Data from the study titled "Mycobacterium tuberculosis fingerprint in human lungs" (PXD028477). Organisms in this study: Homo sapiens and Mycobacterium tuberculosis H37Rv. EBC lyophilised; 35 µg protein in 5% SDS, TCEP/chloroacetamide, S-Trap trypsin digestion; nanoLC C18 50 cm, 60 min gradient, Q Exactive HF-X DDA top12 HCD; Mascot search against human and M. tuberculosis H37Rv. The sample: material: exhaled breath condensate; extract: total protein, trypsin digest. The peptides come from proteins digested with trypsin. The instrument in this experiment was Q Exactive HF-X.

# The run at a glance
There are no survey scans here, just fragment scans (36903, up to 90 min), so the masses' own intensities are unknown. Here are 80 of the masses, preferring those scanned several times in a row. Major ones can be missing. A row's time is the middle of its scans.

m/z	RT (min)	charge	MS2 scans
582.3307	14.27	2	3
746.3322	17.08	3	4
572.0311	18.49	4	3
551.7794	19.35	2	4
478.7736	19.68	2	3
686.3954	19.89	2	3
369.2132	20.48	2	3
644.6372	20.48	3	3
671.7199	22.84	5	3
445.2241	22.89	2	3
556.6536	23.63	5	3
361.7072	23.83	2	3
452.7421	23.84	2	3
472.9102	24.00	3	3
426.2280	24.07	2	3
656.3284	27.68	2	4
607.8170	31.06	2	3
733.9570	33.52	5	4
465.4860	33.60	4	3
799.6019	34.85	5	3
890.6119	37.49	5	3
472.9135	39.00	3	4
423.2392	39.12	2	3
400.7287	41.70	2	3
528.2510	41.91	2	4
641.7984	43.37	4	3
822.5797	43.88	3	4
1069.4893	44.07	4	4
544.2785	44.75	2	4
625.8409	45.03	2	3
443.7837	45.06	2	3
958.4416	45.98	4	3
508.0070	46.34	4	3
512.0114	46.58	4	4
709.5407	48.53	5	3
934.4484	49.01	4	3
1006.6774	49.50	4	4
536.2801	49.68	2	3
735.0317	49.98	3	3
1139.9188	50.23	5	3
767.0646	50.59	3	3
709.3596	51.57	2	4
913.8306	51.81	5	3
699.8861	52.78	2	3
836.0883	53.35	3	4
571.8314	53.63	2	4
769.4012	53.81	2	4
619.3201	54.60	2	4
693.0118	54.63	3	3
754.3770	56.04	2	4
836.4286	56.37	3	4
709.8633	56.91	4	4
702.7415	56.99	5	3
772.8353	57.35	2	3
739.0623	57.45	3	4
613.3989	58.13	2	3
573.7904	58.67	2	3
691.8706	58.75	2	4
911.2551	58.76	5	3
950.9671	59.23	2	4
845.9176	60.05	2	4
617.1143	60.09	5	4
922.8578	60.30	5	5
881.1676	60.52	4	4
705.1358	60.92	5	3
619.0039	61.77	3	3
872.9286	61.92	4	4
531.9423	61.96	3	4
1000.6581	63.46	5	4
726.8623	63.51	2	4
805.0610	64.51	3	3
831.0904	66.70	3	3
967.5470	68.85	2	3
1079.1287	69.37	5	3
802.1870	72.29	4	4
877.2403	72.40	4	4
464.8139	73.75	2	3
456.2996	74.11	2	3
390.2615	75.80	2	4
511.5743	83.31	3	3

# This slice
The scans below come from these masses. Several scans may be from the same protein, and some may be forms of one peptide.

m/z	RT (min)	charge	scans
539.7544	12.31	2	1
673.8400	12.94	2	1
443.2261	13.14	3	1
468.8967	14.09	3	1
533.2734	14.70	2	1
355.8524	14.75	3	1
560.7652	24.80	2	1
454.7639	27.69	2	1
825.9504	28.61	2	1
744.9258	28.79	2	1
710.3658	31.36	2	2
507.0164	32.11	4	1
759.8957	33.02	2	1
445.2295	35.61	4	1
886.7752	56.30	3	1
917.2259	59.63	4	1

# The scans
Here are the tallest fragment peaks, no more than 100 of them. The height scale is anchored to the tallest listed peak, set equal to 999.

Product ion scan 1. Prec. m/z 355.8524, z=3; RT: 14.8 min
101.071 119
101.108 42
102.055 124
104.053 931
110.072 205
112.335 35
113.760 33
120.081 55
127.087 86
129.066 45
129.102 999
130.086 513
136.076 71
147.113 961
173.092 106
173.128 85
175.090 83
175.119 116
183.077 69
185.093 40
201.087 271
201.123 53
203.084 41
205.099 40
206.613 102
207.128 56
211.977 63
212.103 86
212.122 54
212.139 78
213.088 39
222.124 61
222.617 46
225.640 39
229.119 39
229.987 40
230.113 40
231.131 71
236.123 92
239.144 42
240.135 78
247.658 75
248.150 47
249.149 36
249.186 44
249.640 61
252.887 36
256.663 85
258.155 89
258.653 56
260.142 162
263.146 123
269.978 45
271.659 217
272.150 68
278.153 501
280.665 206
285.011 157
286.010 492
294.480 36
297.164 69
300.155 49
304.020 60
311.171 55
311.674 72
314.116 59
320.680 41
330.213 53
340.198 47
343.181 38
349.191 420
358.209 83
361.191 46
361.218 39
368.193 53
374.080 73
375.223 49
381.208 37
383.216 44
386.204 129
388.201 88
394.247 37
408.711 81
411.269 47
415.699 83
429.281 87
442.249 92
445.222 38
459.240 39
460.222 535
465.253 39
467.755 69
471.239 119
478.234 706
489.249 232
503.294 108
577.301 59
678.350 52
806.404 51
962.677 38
Best match: MKQTVEAMK (confidence 99%)
Source protein: Inter-alpha-trypsin inhibitor heavy chain H2 (ITIH2, P19823)
Matched peaks:
147.113,y1
278.153,y2
349.191,y3
478.234,y4
577.301,y5
678.350,y6
806.404,y7
467.755,y8(2+)
260.142,b2
388.201,b3
489.249,b4
460.222,b8(2+)
129.102,y1-H2O
130.086,y1-NH3
459.240,y8-NH3(2+)
471.239,b4-H2O
236.123,b4-H2O(2+)
173.092,int. EA-CO
173.128,int. TV-CO
175.090,int. AM-CO
183.077,int. EA-H2O
201.087,int. EA
201.123,int. TV
203.084,int. AM
212.103,int. QT-H2O
229.119,int. VE
230.113,int. QT
300.155,int. VEA
340.198,int. KQT-H2O
358.209,int. KQT
101.071,imm Q
101.108,imm K
102.055,imm E
104.053,imm M

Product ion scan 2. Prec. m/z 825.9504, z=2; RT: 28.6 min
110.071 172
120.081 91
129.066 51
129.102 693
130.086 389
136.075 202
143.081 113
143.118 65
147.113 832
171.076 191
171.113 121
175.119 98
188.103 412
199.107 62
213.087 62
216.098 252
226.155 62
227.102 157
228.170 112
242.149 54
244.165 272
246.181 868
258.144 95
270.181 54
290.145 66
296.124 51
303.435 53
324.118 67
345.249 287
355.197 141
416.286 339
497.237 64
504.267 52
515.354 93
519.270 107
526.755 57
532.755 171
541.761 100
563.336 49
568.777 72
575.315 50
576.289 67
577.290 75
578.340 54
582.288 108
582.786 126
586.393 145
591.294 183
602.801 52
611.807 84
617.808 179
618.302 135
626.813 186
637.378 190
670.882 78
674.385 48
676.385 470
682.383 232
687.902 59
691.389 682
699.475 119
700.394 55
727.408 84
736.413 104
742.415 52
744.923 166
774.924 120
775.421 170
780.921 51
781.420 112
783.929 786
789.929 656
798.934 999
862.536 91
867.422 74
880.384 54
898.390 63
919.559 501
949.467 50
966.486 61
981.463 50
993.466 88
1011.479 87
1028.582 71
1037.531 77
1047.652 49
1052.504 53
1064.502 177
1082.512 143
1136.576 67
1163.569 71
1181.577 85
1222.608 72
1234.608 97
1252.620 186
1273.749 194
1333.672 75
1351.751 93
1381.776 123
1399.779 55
Best match: not identified

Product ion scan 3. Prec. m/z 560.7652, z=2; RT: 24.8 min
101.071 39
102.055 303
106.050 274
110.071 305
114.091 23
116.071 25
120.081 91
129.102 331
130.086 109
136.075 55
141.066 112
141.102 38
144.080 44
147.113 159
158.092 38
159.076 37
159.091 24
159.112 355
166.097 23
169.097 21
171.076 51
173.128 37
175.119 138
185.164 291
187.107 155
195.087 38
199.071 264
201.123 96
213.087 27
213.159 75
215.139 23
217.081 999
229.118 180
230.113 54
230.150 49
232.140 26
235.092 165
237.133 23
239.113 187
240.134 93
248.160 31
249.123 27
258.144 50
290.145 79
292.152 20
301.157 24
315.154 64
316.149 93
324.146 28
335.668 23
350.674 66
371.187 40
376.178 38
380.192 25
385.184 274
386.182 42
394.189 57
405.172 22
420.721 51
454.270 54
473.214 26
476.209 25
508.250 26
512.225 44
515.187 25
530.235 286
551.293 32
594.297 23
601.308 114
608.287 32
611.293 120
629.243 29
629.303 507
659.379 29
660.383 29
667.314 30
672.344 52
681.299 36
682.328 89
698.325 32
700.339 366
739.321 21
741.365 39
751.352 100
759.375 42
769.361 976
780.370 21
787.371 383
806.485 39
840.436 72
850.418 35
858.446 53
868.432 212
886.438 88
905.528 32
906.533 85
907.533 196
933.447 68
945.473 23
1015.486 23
Best match: HTFSGVASVES (confidence 99%)
Matched peaks:
106.050,y1
235.092,y2
239.113,b2
386.182,b3
473.214,b4
530.235,b5
629.303,b6
315.154,b6(2+)
700.339,b7
350.674,b7(2+)
787.371,b8
394.189,b8(2+)
886.438,b9
1015.486,b10
508.250,b10(2+)
217.081,y2-H2O
316.149,y3-H2O
512.225,b5-H2O
611.293,b6-H2O
682.328,b7-H2O
769.361,b8-H2O
385.184,b8-H2O(2+)
868.432,b9-H2O
601.308,a6
672.344,a7
759.375,a8
858.446,a9
141.066,int. AS-H2O
159.076,int. AS
159.112,int. SV-CO
169.097,int. SV-H2O
187.107,int. SV
201.123,int. VE-CO
229.118,int. VE
240.134,int. VAS-H2O
249.123,int. TF
258.144,int. VAS
102.055,imm E
110.071,imm H
120.081,imm F

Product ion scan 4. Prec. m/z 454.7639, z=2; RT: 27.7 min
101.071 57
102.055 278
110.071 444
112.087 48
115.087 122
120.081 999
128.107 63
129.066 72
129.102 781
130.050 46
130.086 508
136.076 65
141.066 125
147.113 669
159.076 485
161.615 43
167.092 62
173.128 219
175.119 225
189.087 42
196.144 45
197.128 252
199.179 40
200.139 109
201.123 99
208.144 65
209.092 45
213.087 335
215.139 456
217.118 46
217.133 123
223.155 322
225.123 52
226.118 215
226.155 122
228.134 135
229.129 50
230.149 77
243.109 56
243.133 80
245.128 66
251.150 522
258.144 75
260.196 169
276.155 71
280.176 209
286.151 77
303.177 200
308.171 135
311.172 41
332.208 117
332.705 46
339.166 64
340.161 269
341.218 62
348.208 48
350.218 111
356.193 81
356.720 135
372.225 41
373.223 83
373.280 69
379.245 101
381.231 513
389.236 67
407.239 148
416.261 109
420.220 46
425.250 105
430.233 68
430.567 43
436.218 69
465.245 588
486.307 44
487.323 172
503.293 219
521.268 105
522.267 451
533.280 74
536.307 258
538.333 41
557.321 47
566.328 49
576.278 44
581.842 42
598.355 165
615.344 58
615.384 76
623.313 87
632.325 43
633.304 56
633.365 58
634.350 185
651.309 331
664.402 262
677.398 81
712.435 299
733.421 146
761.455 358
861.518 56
Best match: FPKIEFK (confidence 60%); alternatively FPKFLEK (confidence 25%)
Different peptides fit this precursor.
Matched peaks (top candidate):
147.113,y1
536.307,y4
664.402,y5
332.705,y5(2+)
761.455,y6
381.231,y6(2+)
245.128,b2
373.223,b3
486.307,b4
615.344,b5
129.102,y1-H2O
130.086,y1-NH3
372.225,y6-H2O(2+)
356.193,b3-NH3
217.133,a2
102.055,imm E
120.081,imm F

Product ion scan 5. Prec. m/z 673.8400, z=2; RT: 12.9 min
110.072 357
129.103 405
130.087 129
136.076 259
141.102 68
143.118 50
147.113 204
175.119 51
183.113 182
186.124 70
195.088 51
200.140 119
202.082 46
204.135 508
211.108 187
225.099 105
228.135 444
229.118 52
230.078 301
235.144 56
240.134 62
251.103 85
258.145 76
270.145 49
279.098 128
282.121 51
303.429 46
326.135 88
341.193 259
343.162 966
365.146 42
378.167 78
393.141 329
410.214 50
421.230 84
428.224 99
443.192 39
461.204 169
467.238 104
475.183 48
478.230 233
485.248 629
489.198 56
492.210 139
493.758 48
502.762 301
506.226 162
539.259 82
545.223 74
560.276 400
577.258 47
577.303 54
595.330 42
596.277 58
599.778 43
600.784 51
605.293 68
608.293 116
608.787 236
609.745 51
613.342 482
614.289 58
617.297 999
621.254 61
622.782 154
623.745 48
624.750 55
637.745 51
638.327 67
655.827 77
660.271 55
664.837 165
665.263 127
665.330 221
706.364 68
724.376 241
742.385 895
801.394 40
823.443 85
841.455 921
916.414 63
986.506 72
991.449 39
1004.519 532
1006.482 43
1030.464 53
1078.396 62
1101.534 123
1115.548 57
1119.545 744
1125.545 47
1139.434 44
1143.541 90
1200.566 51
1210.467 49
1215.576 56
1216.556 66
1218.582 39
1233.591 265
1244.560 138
Best match: INDYVEKGSHGK (confidence 99%)
Matched peaks:
147.113,y1
204.135,y2
341.193,y3
428.224,y4
485.248,y5
613.342,y6
742.385,y7
841.455,y8
421.230,y8(2+)
1004.519,y9
502.762,y9(2+)
1119.545,y10
560.276,y10(2+)
1233.591,y11
617.297,y11(2+)
228.135,b2
343.162,b3
506.226,b4
605.293,b5
1006.482,b9
1143.541,b10
1200.566,b11
600.784,b11(2+)
129.103,y1-H2O
130.087,y1-NH3
186.124,y2-H2O
410.214,y4-H2O
467.238,y5-H2O
595.330,y6-H2O
724.376,y7-H2O
823.443,y8-H2O
986.506,y9-H2O
493.758,y9-H2O(2+)
1101.534,y10-H2O
1215.576,y11-H2O
1216.556,y11-NH3
608.293,y11-H2O(2+)
608.787,y11-NH3(2+)
211.108,b2-NH3
326.135,b3-NH3
489.198,b4-NH3
200.140,a2
478.230,a4
577.303,a5
1115.548,a10
664.837,precursor-H2O(2+)
665.330,precursor-NH3(2+)
195.088,int. HG
202.082,int. ND-CO
225.099,int. SH
229.118,int. VE
230.078,int. ND
240.134,int. EK-H2O
251.103,int. DY-CO
258.145,int. EK
279.098,int. DY
282.121,int. GSH
378.167,int. DYV
393.141,int. NDY
492.210,int. NDYV
110.072,imm H
136.076,imm Y

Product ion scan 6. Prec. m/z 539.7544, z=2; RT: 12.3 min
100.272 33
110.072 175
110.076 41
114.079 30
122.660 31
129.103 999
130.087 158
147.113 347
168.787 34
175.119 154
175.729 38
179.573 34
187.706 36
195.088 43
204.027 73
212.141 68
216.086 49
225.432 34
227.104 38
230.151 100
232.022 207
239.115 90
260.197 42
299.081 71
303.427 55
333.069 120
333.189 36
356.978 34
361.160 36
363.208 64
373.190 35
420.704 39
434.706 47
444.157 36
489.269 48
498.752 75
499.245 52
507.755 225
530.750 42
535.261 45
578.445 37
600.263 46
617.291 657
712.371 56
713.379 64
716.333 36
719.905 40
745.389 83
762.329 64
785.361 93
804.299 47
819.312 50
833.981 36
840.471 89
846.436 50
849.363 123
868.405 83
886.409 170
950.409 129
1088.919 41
Best match: KTSHM[Oxidation]DCIK (confidence 90%); alternatively KTSH[Oxidation]MDCIK (confidence 5%)
Too few site-determining ions to place the modification firmly.
Matched peaks (top candidate):
147.113,y1
260.197,y2
363.208,y3
762.329,y6
849.363,y7
950.409,y8
230.151,b2
819.312,b7
129.103,y1-H2O
130.087,y1-NH3
785.361,y7-CH4SO
886.409,y8-CH4SO
212.141,b2-H2O
868.405,b8-CH4SO
507.755,precursor-CH4SO(2+)
530.750,precursor-H2O(2+)
110.072,imm H

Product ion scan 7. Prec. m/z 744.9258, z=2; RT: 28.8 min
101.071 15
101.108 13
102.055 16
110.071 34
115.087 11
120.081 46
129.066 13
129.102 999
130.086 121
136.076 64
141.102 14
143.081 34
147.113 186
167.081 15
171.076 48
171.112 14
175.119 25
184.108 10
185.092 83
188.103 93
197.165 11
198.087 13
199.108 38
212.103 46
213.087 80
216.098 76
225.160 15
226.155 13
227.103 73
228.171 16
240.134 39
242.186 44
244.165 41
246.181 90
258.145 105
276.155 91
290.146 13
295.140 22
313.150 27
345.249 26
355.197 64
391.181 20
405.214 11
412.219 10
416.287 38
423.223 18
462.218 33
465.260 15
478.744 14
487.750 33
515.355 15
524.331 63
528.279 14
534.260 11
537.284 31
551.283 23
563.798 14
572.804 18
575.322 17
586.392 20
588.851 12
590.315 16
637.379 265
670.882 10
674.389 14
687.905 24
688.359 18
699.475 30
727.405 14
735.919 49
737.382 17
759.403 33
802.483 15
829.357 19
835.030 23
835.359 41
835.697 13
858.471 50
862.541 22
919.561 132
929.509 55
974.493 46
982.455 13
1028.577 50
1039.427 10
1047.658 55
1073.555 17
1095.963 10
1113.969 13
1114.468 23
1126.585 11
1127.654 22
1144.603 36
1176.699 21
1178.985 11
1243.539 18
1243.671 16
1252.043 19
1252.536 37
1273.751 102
Best match: NTPEKGYLAVAVVK (confidence 99%)
Matched peaks:
147.113,y1
246.181,y2
345.249,y3
416.287,y4
515.355,y5
586.392,y6
699.475,y7
862.541,y8
919.561,y9
1047.658,y10
524.331,y10(2+)
1176.699,y11
588.851,y11(2+)
1273.751,y12
637.379,y12(2+)
687.905,y13(2+)
216.098,b2
313.150,b3
974.493,b9
487.750,b9(2+)
1073.555,b10
537.284,b10(2+)
1144.603,b11
572.804,b11(2+)
1243.671,b12
129.102,y1-H2O
130.086,y1-NH3
228.171,y2-H2O
198.087,b2-H2O
295.140,b3-H2O
478.744,b9-H2O(2+)
528.279,b10-H2O(2+)
1126.585,b11-H2O
563.798,b11-H2O(2+)
188.103,a2
735.919,precursor-H2O(2+)
355.197,int. PEK
405.214,int. GYLA
412.219,int. PEKG
101.108,imm K
102.055,imm E
136.076,imm Y

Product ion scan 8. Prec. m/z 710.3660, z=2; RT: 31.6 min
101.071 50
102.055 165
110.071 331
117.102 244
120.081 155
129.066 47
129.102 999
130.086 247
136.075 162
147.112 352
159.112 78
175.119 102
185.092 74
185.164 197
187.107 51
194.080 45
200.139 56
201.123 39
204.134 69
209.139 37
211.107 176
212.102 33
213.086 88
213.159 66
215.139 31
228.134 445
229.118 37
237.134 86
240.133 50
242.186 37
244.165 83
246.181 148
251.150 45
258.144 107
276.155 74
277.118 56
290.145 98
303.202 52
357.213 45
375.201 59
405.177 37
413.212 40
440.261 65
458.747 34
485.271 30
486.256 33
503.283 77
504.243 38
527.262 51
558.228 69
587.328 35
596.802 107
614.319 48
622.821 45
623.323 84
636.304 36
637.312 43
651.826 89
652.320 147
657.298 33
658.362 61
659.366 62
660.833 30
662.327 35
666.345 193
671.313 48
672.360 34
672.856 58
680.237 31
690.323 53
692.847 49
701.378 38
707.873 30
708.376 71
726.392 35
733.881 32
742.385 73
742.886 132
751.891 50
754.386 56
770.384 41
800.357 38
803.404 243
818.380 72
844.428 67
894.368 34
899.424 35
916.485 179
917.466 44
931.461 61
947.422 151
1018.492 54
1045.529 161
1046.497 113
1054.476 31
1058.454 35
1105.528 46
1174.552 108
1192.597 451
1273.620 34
Best match: VQFELHYQEVK (confidence 99%)
Source protein: Inter-alpha-trypsin inhibitor heavy chain H2 (ITIH2, P19823)
Matched peaks:
147.112,y1
246.181,y2
503.283,y4
666.345,y5
803.404,y6
916.485,y7
458.747,y7(2+)
1192.597,y9
596.802,y9(2+)
660.833,y10(2+)
228.134,b2
375.201,b3
504.243,b4
754.386,b6
1174.552,b9
1273.620,b10
637.312,b10(2+)
129.102,y1-H2O
130.086,y1-NH3
357.213,y3-H2O
485.271,y4-H2O
486.256,y4-NH3
651.826,y10-H2O(2+)
652.320,y10-NH3(2+)
211.107,b2-NH3
200.139,a2
726.392,a6
201.123,int. EV-CO
229.118,int. EV
251.150,int. LH
277.118,int. FE
405.177,int. QFE
527.262,int. FELH
558.228,int. HYQE
101.071,imm Q
102.055,imm E
110.071,imm H
120.081,imm F
136.075,imm Y

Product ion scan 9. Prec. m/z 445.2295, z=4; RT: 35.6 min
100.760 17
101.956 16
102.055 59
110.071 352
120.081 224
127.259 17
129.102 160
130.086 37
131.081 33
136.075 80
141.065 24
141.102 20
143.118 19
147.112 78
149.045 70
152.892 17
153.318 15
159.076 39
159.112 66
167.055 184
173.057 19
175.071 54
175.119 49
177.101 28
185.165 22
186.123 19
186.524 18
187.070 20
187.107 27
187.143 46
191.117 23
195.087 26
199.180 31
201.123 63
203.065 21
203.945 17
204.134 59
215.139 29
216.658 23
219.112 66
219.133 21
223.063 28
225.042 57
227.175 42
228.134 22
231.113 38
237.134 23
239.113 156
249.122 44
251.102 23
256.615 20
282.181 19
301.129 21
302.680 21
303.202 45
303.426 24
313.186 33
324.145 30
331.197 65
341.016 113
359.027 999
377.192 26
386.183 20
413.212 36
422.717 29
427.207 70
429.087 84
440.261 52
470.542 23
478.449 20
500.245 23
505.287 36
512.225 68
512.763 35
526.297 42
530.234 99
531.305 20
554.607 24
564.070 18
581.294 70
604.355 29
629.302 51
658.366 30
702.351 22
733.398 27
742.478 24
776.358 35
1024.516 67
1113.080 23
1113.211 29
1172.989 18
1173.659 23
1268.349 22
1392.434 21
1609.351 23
Against scan 8, the neutral mass is about 358.17 Da heavier. Shared peaks include that scan's b2. Shifted by that mass: that scan's y1 to 505.287 (y3 here), y2 to 604.355 (y4 here), y5 to 1024.516 (y7 here).
Best match: VQFELHYQEVKW[Oxidation]R (confidence 75%)
Source protein: Inter-alpha-trypsin inhibitor heavy chain H2 (ITIH2, P19823), if the peptide is right
Matched peaks:
175.119,y1
377.192,y2
505.287,y3
604.355,y4
302.680,y4(2+)
733.398,y5
1024.516,y7
512.763,y7(2+)
581.294,y8(2+)
702.351,y10(2+)
228.134,b2
422.717,y6-NH3(2+)
102.055,imm E
110.071,imm H
120.081,imm F
136.075,imm Y

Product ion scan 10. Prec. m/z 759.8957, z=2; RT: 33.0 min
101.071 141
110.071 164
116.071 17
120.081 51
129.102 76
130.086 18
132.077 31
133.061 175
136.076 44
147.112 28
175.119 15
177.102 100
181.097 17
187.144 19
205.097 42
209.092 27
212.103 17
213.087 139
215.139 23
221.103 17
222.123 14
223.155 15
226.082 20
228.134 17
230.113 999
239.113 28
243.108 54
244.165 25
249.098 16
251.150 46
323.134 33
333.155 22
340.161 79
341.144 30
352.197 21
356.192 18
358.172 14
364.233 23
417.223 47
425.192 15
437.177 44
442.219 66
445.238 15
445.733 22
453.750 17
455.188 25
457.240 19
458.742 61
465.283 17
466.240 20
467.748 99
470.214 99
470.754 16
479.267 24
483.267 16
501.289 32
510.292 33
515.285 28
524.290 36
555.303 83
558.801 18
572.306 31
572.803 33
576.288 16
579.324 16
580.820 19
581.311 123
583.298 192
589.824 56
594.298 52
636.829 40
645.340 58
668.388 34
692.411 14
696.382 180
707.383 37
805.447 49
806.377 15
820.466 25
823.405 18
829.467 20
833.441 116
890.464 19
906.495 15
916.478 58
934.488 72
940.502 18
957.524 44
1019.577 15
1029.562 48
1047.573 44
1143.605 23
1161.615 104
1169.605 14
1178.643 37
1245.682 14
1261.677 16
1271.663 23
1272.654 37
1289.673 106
Best match: GFQHLLHTLNQPN (confidence 99%)
Matched peaks:
133.061,y1
230.113,y2
358.172,y3
823.405,y7
205.097,b2
333.155,b3
470.214,b4
583.298,b5
696.382,b6
833.441,b7
417.223,b7(2+)
934.488,b8
467.748,b8(2+)
1047.573,b9
524.290,b9(2+)
1161.615,b10
581.311,b10(2+)
1289.673,b11
645.340,b11(2+)
212.103,y2-H2O
213.087,y2-NH3
340.161,y3-H2O
341.144,y3-NH3
455.188,y4-NH3
806.377,y7-NH3
1169.605,y10-NH3
916.478,b8-H2O
458.742,b8-H2O(2+)
1029.562,b9-H2O
515.285,b9-H2O(2+)
1143.605,b10-H2O
572.306,b10-H2O(2+)
572.803,b10-NH3(2+)
1271.663,b11-H2O
1272.654,b11-NH3
636.829,b11-NH3(2+)
177.102,a2
442.219,a4
555.303,a5
668.388,a6
805.447,a7
906.495,a8
1019.577,a9
1261.677,a11
187.144,int. TL-CO
215.139,int. TL
221.103,int. HT-H2O
223.155,int. HL-CO
228.134,int. LN
239.113,int. HT
243.108,int. NQ
251.150,int. HL
352.197,int. LHT
356.192,int. LNQ
364.233,int. HLL
457.240,int. TLNQ
465.283,int. LLHT
466.240,int. HTLN
501.289,int. HLLH
101.071,imm Q
110.071,imm H
120.081,imm F

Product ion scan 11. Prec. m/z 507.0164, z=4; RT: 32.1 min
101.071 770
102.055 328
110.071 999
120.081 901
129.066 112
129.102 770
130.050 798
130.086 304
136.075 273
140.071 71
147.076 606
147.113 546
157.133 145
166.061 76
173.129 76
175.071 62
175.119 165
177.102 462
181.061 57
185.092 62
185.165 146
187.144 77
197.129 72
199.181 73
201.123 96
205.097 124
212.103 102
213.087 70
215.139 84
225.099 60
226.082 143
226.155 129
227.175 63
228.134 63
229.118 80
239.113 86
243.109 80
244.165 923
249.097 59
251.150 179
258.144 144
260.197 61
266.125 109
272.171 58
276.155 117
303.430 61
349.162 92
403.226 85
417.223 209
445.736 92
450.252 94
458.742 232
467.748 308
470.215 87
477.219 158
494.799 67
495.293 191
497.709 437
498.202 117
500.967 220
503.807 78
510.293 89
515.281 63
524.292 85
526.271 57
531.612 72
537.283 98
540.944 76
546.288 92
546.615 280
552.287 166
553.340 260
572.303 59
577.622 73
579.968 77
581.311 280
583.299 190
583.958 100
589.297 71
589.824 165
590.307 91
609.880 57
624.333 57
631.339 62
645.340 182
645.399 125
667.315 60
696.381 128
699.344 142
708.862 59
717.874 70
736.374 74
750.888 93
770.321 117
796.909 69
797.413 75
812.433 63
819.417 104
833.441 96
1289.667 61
Compared with scan 10, the neutral mass is about 506.26 Da heavier. Recurring here: that scan's b6, b7, b7(2+), b8(2+), b9(2+), b10(2+), b11 and b11(2+). Shifted by that mass: scan 10's y2 to 736.374 (y6 here).
Best match: GFQHLLHTLNQPNHQLQ (confidence 99%)
Matched peaks:
147.076,y1
736.374,y6
546.288,y9(2+)
205.097,b2
470.215,b4
583.299,b5
696.381,b6
833.441,b7
417.223,b7(2+)
467.748,b8(2+)
524.292,b9(2+)
581.311,b10(2+)
1289.667,b11
645.340,b11(2+)
750.888,b13(2+)
819.417,b14(2+)
546.615,b14(3+)
589.297,b15(3+)
129.066,y1-H2O
130.050,y1-NH3
458.742,b8-H2O(2+)
515.281,b9-H2O(2+)
572.303,b10-H2O(2+)
177.102,a2
349.162,int. PNH
477.219,int. QPNH
590.307,int. PNHQL
101.071,imm Q
110.071,imm H
120.081,imm F

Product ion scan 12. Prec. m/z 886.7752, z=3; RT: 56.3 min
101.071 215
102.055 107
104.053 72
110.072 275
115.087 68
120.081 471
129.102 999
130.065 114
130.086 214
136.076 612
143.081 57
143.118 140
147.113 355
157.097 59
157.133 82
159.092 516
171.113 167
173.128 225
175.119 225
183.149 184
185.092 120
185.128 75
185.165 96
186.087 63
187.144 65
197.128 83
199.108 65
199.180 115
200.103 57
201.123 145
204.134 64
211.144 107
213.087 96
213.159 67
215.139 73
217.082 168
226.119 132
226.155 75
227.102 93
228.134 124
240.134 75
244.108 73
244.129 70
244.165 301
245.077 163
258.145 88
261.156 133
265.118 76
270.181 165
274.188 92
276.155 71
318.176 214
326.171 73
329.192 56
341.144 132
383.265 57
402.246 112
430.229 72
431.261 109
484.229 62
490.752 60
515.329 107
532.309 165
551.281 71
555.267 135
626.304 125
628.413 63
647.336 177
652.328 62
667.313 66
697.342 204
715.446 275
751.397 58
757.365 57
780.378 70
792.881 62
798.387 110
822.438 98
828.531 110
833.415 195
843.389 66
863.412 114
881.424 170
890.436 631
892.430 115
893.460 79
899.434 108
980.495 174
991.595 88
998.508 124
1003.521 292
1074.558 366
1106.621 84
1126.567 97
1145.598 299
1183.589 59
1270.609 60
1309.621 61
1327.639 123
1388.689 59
Best match: AQFHAAATTVQGSGWAALGWDTLGNK (confidence 99%)
Source protein: Superoxide dismutase [Fe] (sodB, P9WGE7, Mycobacterium tuberculosis)
Matched peaks:
147.113,y1
261.156,y2
318.176,y3
431.261,y4
532.309,y5
647.336,y6
833.415,y7
890.436,y8
1003.521,y9
1074.558,y10
1145.598,y11
1388.689,y13
200.103,b2
484.229,b4
555.267,b5
626.304,b6
697.342,b7
798.387,b8
899.434,b9
998.508,b10
1126.567,b11
1183.589,b12
1270.609,b13
1327.639,b14
757.365,b15(2+)
792.881,b16(2+)
129.102,y1-H2O
130.086,y1-NH3
244.129,y2-NH3
258.145,y5-NH3(2+)
780.378,b8-H2O
881.424,b9-H2O
980.495,b10-H2O
490.752,b10-H2O(2+)
1309.621,b14-H2O
115.087,int. AA-CO
143.081,int. AA
143.118,int. LG-CO
157.133,int. AL-CO
171.113,int. LG
173.128,int. TV-CO
185.128,int. AL
186.087,int. QG
187.144,int. TL-CO
197.128,int. TL-H2O
201.123,int. TV
215.139,int. TL
217.082,int. DT
228.134,int. VQ
244.108,int. GW
430.229,int. TTVQ
101.071,imm Q
110.072,imm H
120.081,imm F
159.092,imm W

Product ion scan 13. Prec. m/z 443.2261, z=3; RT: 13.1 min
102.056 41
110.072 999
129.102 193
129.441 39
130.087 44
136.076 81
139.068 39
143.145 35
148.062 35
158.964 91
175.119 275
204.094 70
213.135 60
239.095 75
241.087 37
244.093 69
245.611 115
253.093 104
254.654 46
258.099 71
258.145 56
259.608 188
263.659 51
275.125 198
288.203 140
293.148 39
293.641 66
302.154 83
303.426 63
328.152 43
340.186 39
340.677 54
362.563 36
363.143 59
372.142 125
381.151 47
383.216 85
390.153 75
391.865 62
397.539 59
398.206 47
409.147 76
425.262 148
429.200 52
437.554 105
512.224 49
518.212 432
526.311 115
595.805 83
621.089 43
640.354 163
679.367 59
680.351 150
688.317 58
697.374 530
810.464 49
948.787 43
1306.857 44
Best match: HHDQIGNTHLR (confidence 99%)
Source protein: Glucose-6-phosphate isomerase (pgi, P9WN69, Mycobacterium tuberculosis)
Matched peaks:
175.119,y1
288.203,y2
425.262,y3
213.135,y3(2+)
526.311,y4
263.659,y4(2+)
640.354,y5
697.374,y6
810.464,y7
595.805,y10(2+)
397.539,y10(3+)
275.125,b2
390.153,b3
518.212,b4
259.608,b4(2+)
688.317,b6
254.654,y4-H2O(2+)
679.367,y6-H2O
680.351,y6-NH3
340.186,y6-H2O(2+)
340.677,y6-NH3(2+)
372.142,b3-H2O
512.224,b9-NH3(2+)
437.554,precursor-NH3(3+)
244.093,int. DQ
253.093,int. HD
381.151,int. HDQ
110.072,imm H

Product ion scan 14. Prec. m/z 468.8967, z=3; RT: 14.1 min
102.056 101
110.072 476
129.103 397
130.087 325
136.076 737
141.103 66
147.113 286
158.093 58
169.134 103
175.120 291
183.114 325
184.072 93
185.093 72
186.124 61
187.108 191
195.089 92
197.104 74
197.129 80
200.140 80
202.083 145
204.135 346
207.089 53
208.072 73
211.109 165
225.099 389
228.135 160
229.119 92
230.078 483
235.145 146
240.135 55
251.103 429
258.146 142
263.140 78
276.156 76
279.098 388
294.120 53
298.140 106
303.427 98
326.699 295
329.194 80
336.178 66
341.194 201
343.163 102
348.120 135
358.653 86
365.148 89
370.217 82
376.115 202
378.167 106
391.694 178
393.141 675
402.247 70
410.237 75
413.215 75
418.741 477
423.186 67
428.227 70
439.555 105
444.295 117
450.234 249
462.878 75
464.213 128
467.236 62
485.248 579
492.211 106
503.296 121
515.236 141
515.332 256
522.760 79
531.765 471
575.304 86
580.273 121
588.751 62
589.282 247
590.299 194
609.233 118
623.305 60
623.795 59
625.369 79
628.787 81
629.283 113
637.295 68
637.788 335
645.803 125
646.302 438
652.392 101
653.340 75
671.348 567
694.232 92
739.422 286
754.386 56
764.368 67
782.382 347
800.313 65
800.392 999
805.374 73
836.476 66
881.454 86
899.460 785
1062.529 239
Relative to scan 5, the neutral mass is about 58.00 Da heavier. Recurring here: scan 5's b2, b3, y1, y2, y3, y4 and y5. Moved by the same mass, divided by the ion's charge: scan 5's y6 to 671.348, y7 to 800.392, y8 to 899.460, y8(2+) to 450.234, y9 to 1062.529.
Best match: INDYVEK[Carboxymethyl]GSHGK (confidence 75%)
Matched peaks:
147.113,y1
204.135,y2
341.194,y3
428.227,y4
485.248,y5
671.348,y6
336.178,y6(2+)
800.392,y7
899.460,y8
450.234,y8(2+)
1062.529,y9
531.765,y9(2+)
589.282,y10(2+)
646.302,y11(2+)
228.135,b2
343.163,b3
129.103,y1-H2O
130.087,y1-NH3
186.124,y2-H2O
187.108,y2-NH3
467.236,y5-H2O
653.340,y6-H2O
782.382,y7-H2O
391.694,y7-H2O(2+)
881.454,y8-H2O
522.760,y9-H2O(2+)
580.273,y10-H2O(2+)
637.295,y11-H2O(2+)
637.788,y11-NH3(2+)
211.109,b2-NH3
200.140,a2
195.089,int. HG
197.104,int. SH-CO
202.083,int. ND-CO
207.089,int. SH-H2O
225.099,int. SH
229.119,int. VE
230.078,int. ND
235.145,int. YV-CO
251.103,int. DY-CO
263.140,int. YV
279.098,int. DY
378.167,int. DYV
393.141,int. NDY
492.211,int. NDYV
102.056,imm E
110.072,imm H
136.076,imm Y

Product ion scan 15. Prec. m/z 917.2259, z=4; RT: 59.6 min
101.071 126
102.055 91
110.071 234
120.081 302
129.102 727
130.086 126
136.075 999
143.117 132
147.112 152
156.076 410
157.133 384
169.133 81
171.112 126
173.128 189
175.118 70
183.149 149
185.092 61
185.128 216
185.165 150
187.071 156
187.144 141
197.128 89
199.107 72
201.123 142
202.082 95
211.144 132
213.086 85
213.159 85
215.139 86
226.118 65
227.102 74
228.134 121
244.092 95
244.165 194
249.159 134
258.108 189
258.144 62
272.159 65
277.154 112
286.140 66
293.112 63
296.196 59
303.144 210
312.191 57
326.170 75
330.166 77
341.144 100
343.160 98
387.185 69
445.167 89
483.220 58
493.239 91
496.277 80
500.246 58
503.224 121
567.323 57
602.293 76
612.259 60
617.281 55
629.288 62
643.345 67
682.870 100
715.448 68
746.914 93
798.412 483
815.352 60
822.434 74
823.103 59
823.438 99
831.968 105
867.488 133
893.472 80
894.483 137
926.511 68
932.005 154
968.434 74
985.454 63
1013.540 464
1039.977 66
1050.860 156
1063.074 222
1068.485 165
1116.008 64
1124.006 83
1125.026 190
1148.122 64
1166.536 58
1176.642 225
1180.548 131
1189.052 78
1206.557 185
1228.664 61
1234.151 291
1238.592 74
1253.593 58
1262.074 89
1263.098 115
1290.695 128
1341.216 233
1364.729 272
Best match: AISNNEADAVTLDGGLVYEAGLKPNNLKPVVAEFH (confidence 99%)
Matched peaks:
156.076,y1
303.144,y2
503.224,y4
602.293,y5
798.412,y7
926.511,y8
1364.729,y12
682.870,y12(2+)
746.914,y13(2+)
831.968,y15(2+)
867.488,y16(2+)
932.005,y17(2+)
1013.540,y18(2+)
1063.074,y19(2+)
1148.122,y21(2+)
1176.642,y22(2+)
1234.151,y23(2+)
823.103,y23(3+)
1290.695,y24(2+)
1341.216,y25(2+)
894.483,y25(3+)
185.128,b2
272.159,b3
500.246,b5
629.288,b6
815.352,b8
985.454,b10
483.220,b5-NH3
612.259,b6-NH3
968.434,b10-NH3
1068.485,b11-H2O
157.133,a2
244.165,a3
143.117,int. AV-CO
169.133,int. PV-CO
171.112,int. AV
173.128,int. IS-CO
185.165,int. LV-CO
187.071,int. AD
187.144,int. TL-CO
197.128,int. PV
201.123,int. IS
202.082,int. SN
213.159,int. LV
215.139,int. TL
228.134,int. NL
244.092,int. NE
258.108,int. ADA
286.140,int. DAV
293.112,int. YE
296.196,int. PVV
330.166,int. TLD
343.160,int. LDGG
387.185,int. DAVT
445.167,int. SNNE
496.277,int. PVVAE
567.323,int. PNNLK
643.345,int. PVVAEF
102.055,imm E
110.071,imm H
120.081,imm F
136.075,imm Y
823.438,y23(3+) iso1

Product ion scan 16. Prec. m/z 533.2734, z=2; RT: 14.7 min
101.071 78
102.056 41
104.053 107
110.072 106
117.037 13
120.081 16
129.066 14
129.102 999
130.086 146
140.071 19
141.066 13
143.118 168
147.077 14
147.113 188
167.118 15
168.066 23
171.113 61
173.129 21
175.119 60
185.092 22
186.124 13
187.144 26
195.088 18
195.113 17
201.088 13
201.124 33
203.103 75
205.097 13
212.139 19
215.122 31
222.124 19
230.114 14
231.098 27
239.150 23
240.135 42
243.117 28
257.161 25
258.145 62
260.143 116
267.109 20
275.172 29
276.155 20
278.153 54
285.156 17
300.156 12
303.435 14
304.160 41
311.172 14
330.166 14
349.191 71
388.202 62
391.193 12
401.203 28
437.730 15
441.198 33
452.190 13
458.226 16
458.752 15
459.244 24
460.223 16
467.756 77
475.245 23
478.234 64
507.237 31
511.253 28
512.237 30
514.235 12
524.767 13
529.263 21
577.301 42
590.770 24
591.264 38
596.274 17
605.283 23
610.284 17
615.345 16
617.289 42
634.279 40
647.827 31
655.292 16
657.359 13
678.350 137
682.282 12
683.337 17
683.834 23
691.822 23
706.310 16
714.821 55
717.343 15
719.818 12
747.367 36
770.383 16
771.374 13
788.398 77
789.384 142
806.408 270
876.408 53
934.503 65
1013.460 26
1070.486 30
Same neutral mass as scan 1, at another charge and at about the same time. Recurring here: scan 1's y1, y2, y3, y4, y5, y6, y7 and y8(2+).
Best match: MKQTVEAMK (confidence 99%)
Source protein: Inter-alpha-trypsin inhibitor heavy chain H2 (ITIH2, P19823)
Matched peaks:
147.113,y1
278.153,y2
349.191,y3
478.234,y4
577.301,y5
678.350,y6
806.408,y7
934.503,y8
467.756,y8(2+)
260.143,b2
388.202,b3
788.398,b7
460.223,b8(2+)
129.102,y1-H2O
130.086,y1-NH3
789.384,y7-NH3
458.752,y8-H2O(2+)
459.244,y8-NH3(2+)
243.117,b2-NH3
770.383,b7-H2O
771.374,b7-NH3
524.767,precursor-NH3(2+)
300.156,int. VEA
330.166,int. TVE
401.203,int. TVEA
458.226,int. QTVE
101.071,imm Q
102.056,imm E
104.053,imm M

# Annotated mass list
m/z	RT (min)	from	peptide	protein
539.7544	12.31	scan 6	KTSHM[Oxidation]DCIK (site uncertain)	-
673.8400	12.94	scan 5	INDYVEKGSHGK	-
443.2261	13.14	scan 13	HHDQIGNTHLR	pgi
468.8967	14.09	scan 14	INDYVEK[Carboxymethyl]GSHGK (uncertain)	-
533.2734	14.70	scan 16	MKQTVEAMK	ITIH2
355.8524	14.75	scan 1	MKQTVEAMK	ITIH2
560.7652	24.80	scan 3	HTFSGVASVES	-
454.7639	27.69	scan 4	FPKIEFK (uncertain)	-
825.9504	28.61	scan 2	unknown	-
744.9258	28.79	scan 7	NTPEKGYLAVAVVK	-
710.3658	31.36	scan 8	VQFELHYQEVK	ITIH2
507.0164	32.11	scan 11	GFQHLLHTLNQPNHQLQ	-
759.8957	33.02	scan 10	GFQHLLHTLNQPN	-
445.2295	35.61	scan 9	VQFELHYQEVKW[Oxidation]R (uncertain)	ITIH2, if the peptide is right
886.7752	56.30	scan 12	AQFHAAATTVQGSGWAALGWDTLGNK	sodB
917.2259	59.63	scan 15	AISNNEADAVTLDGGLVYEAGLKPNNLKPVVAEFH	-

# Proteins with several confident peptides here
- Scans 1, 8 and 16: 2 peptides of Inter-alpha-trypsin inhibitor heavy chain H2 (ITIH2, P19823). These scans cover residues 177-187 and 326-334 of its 946 residues. Scan 9 may belong here too.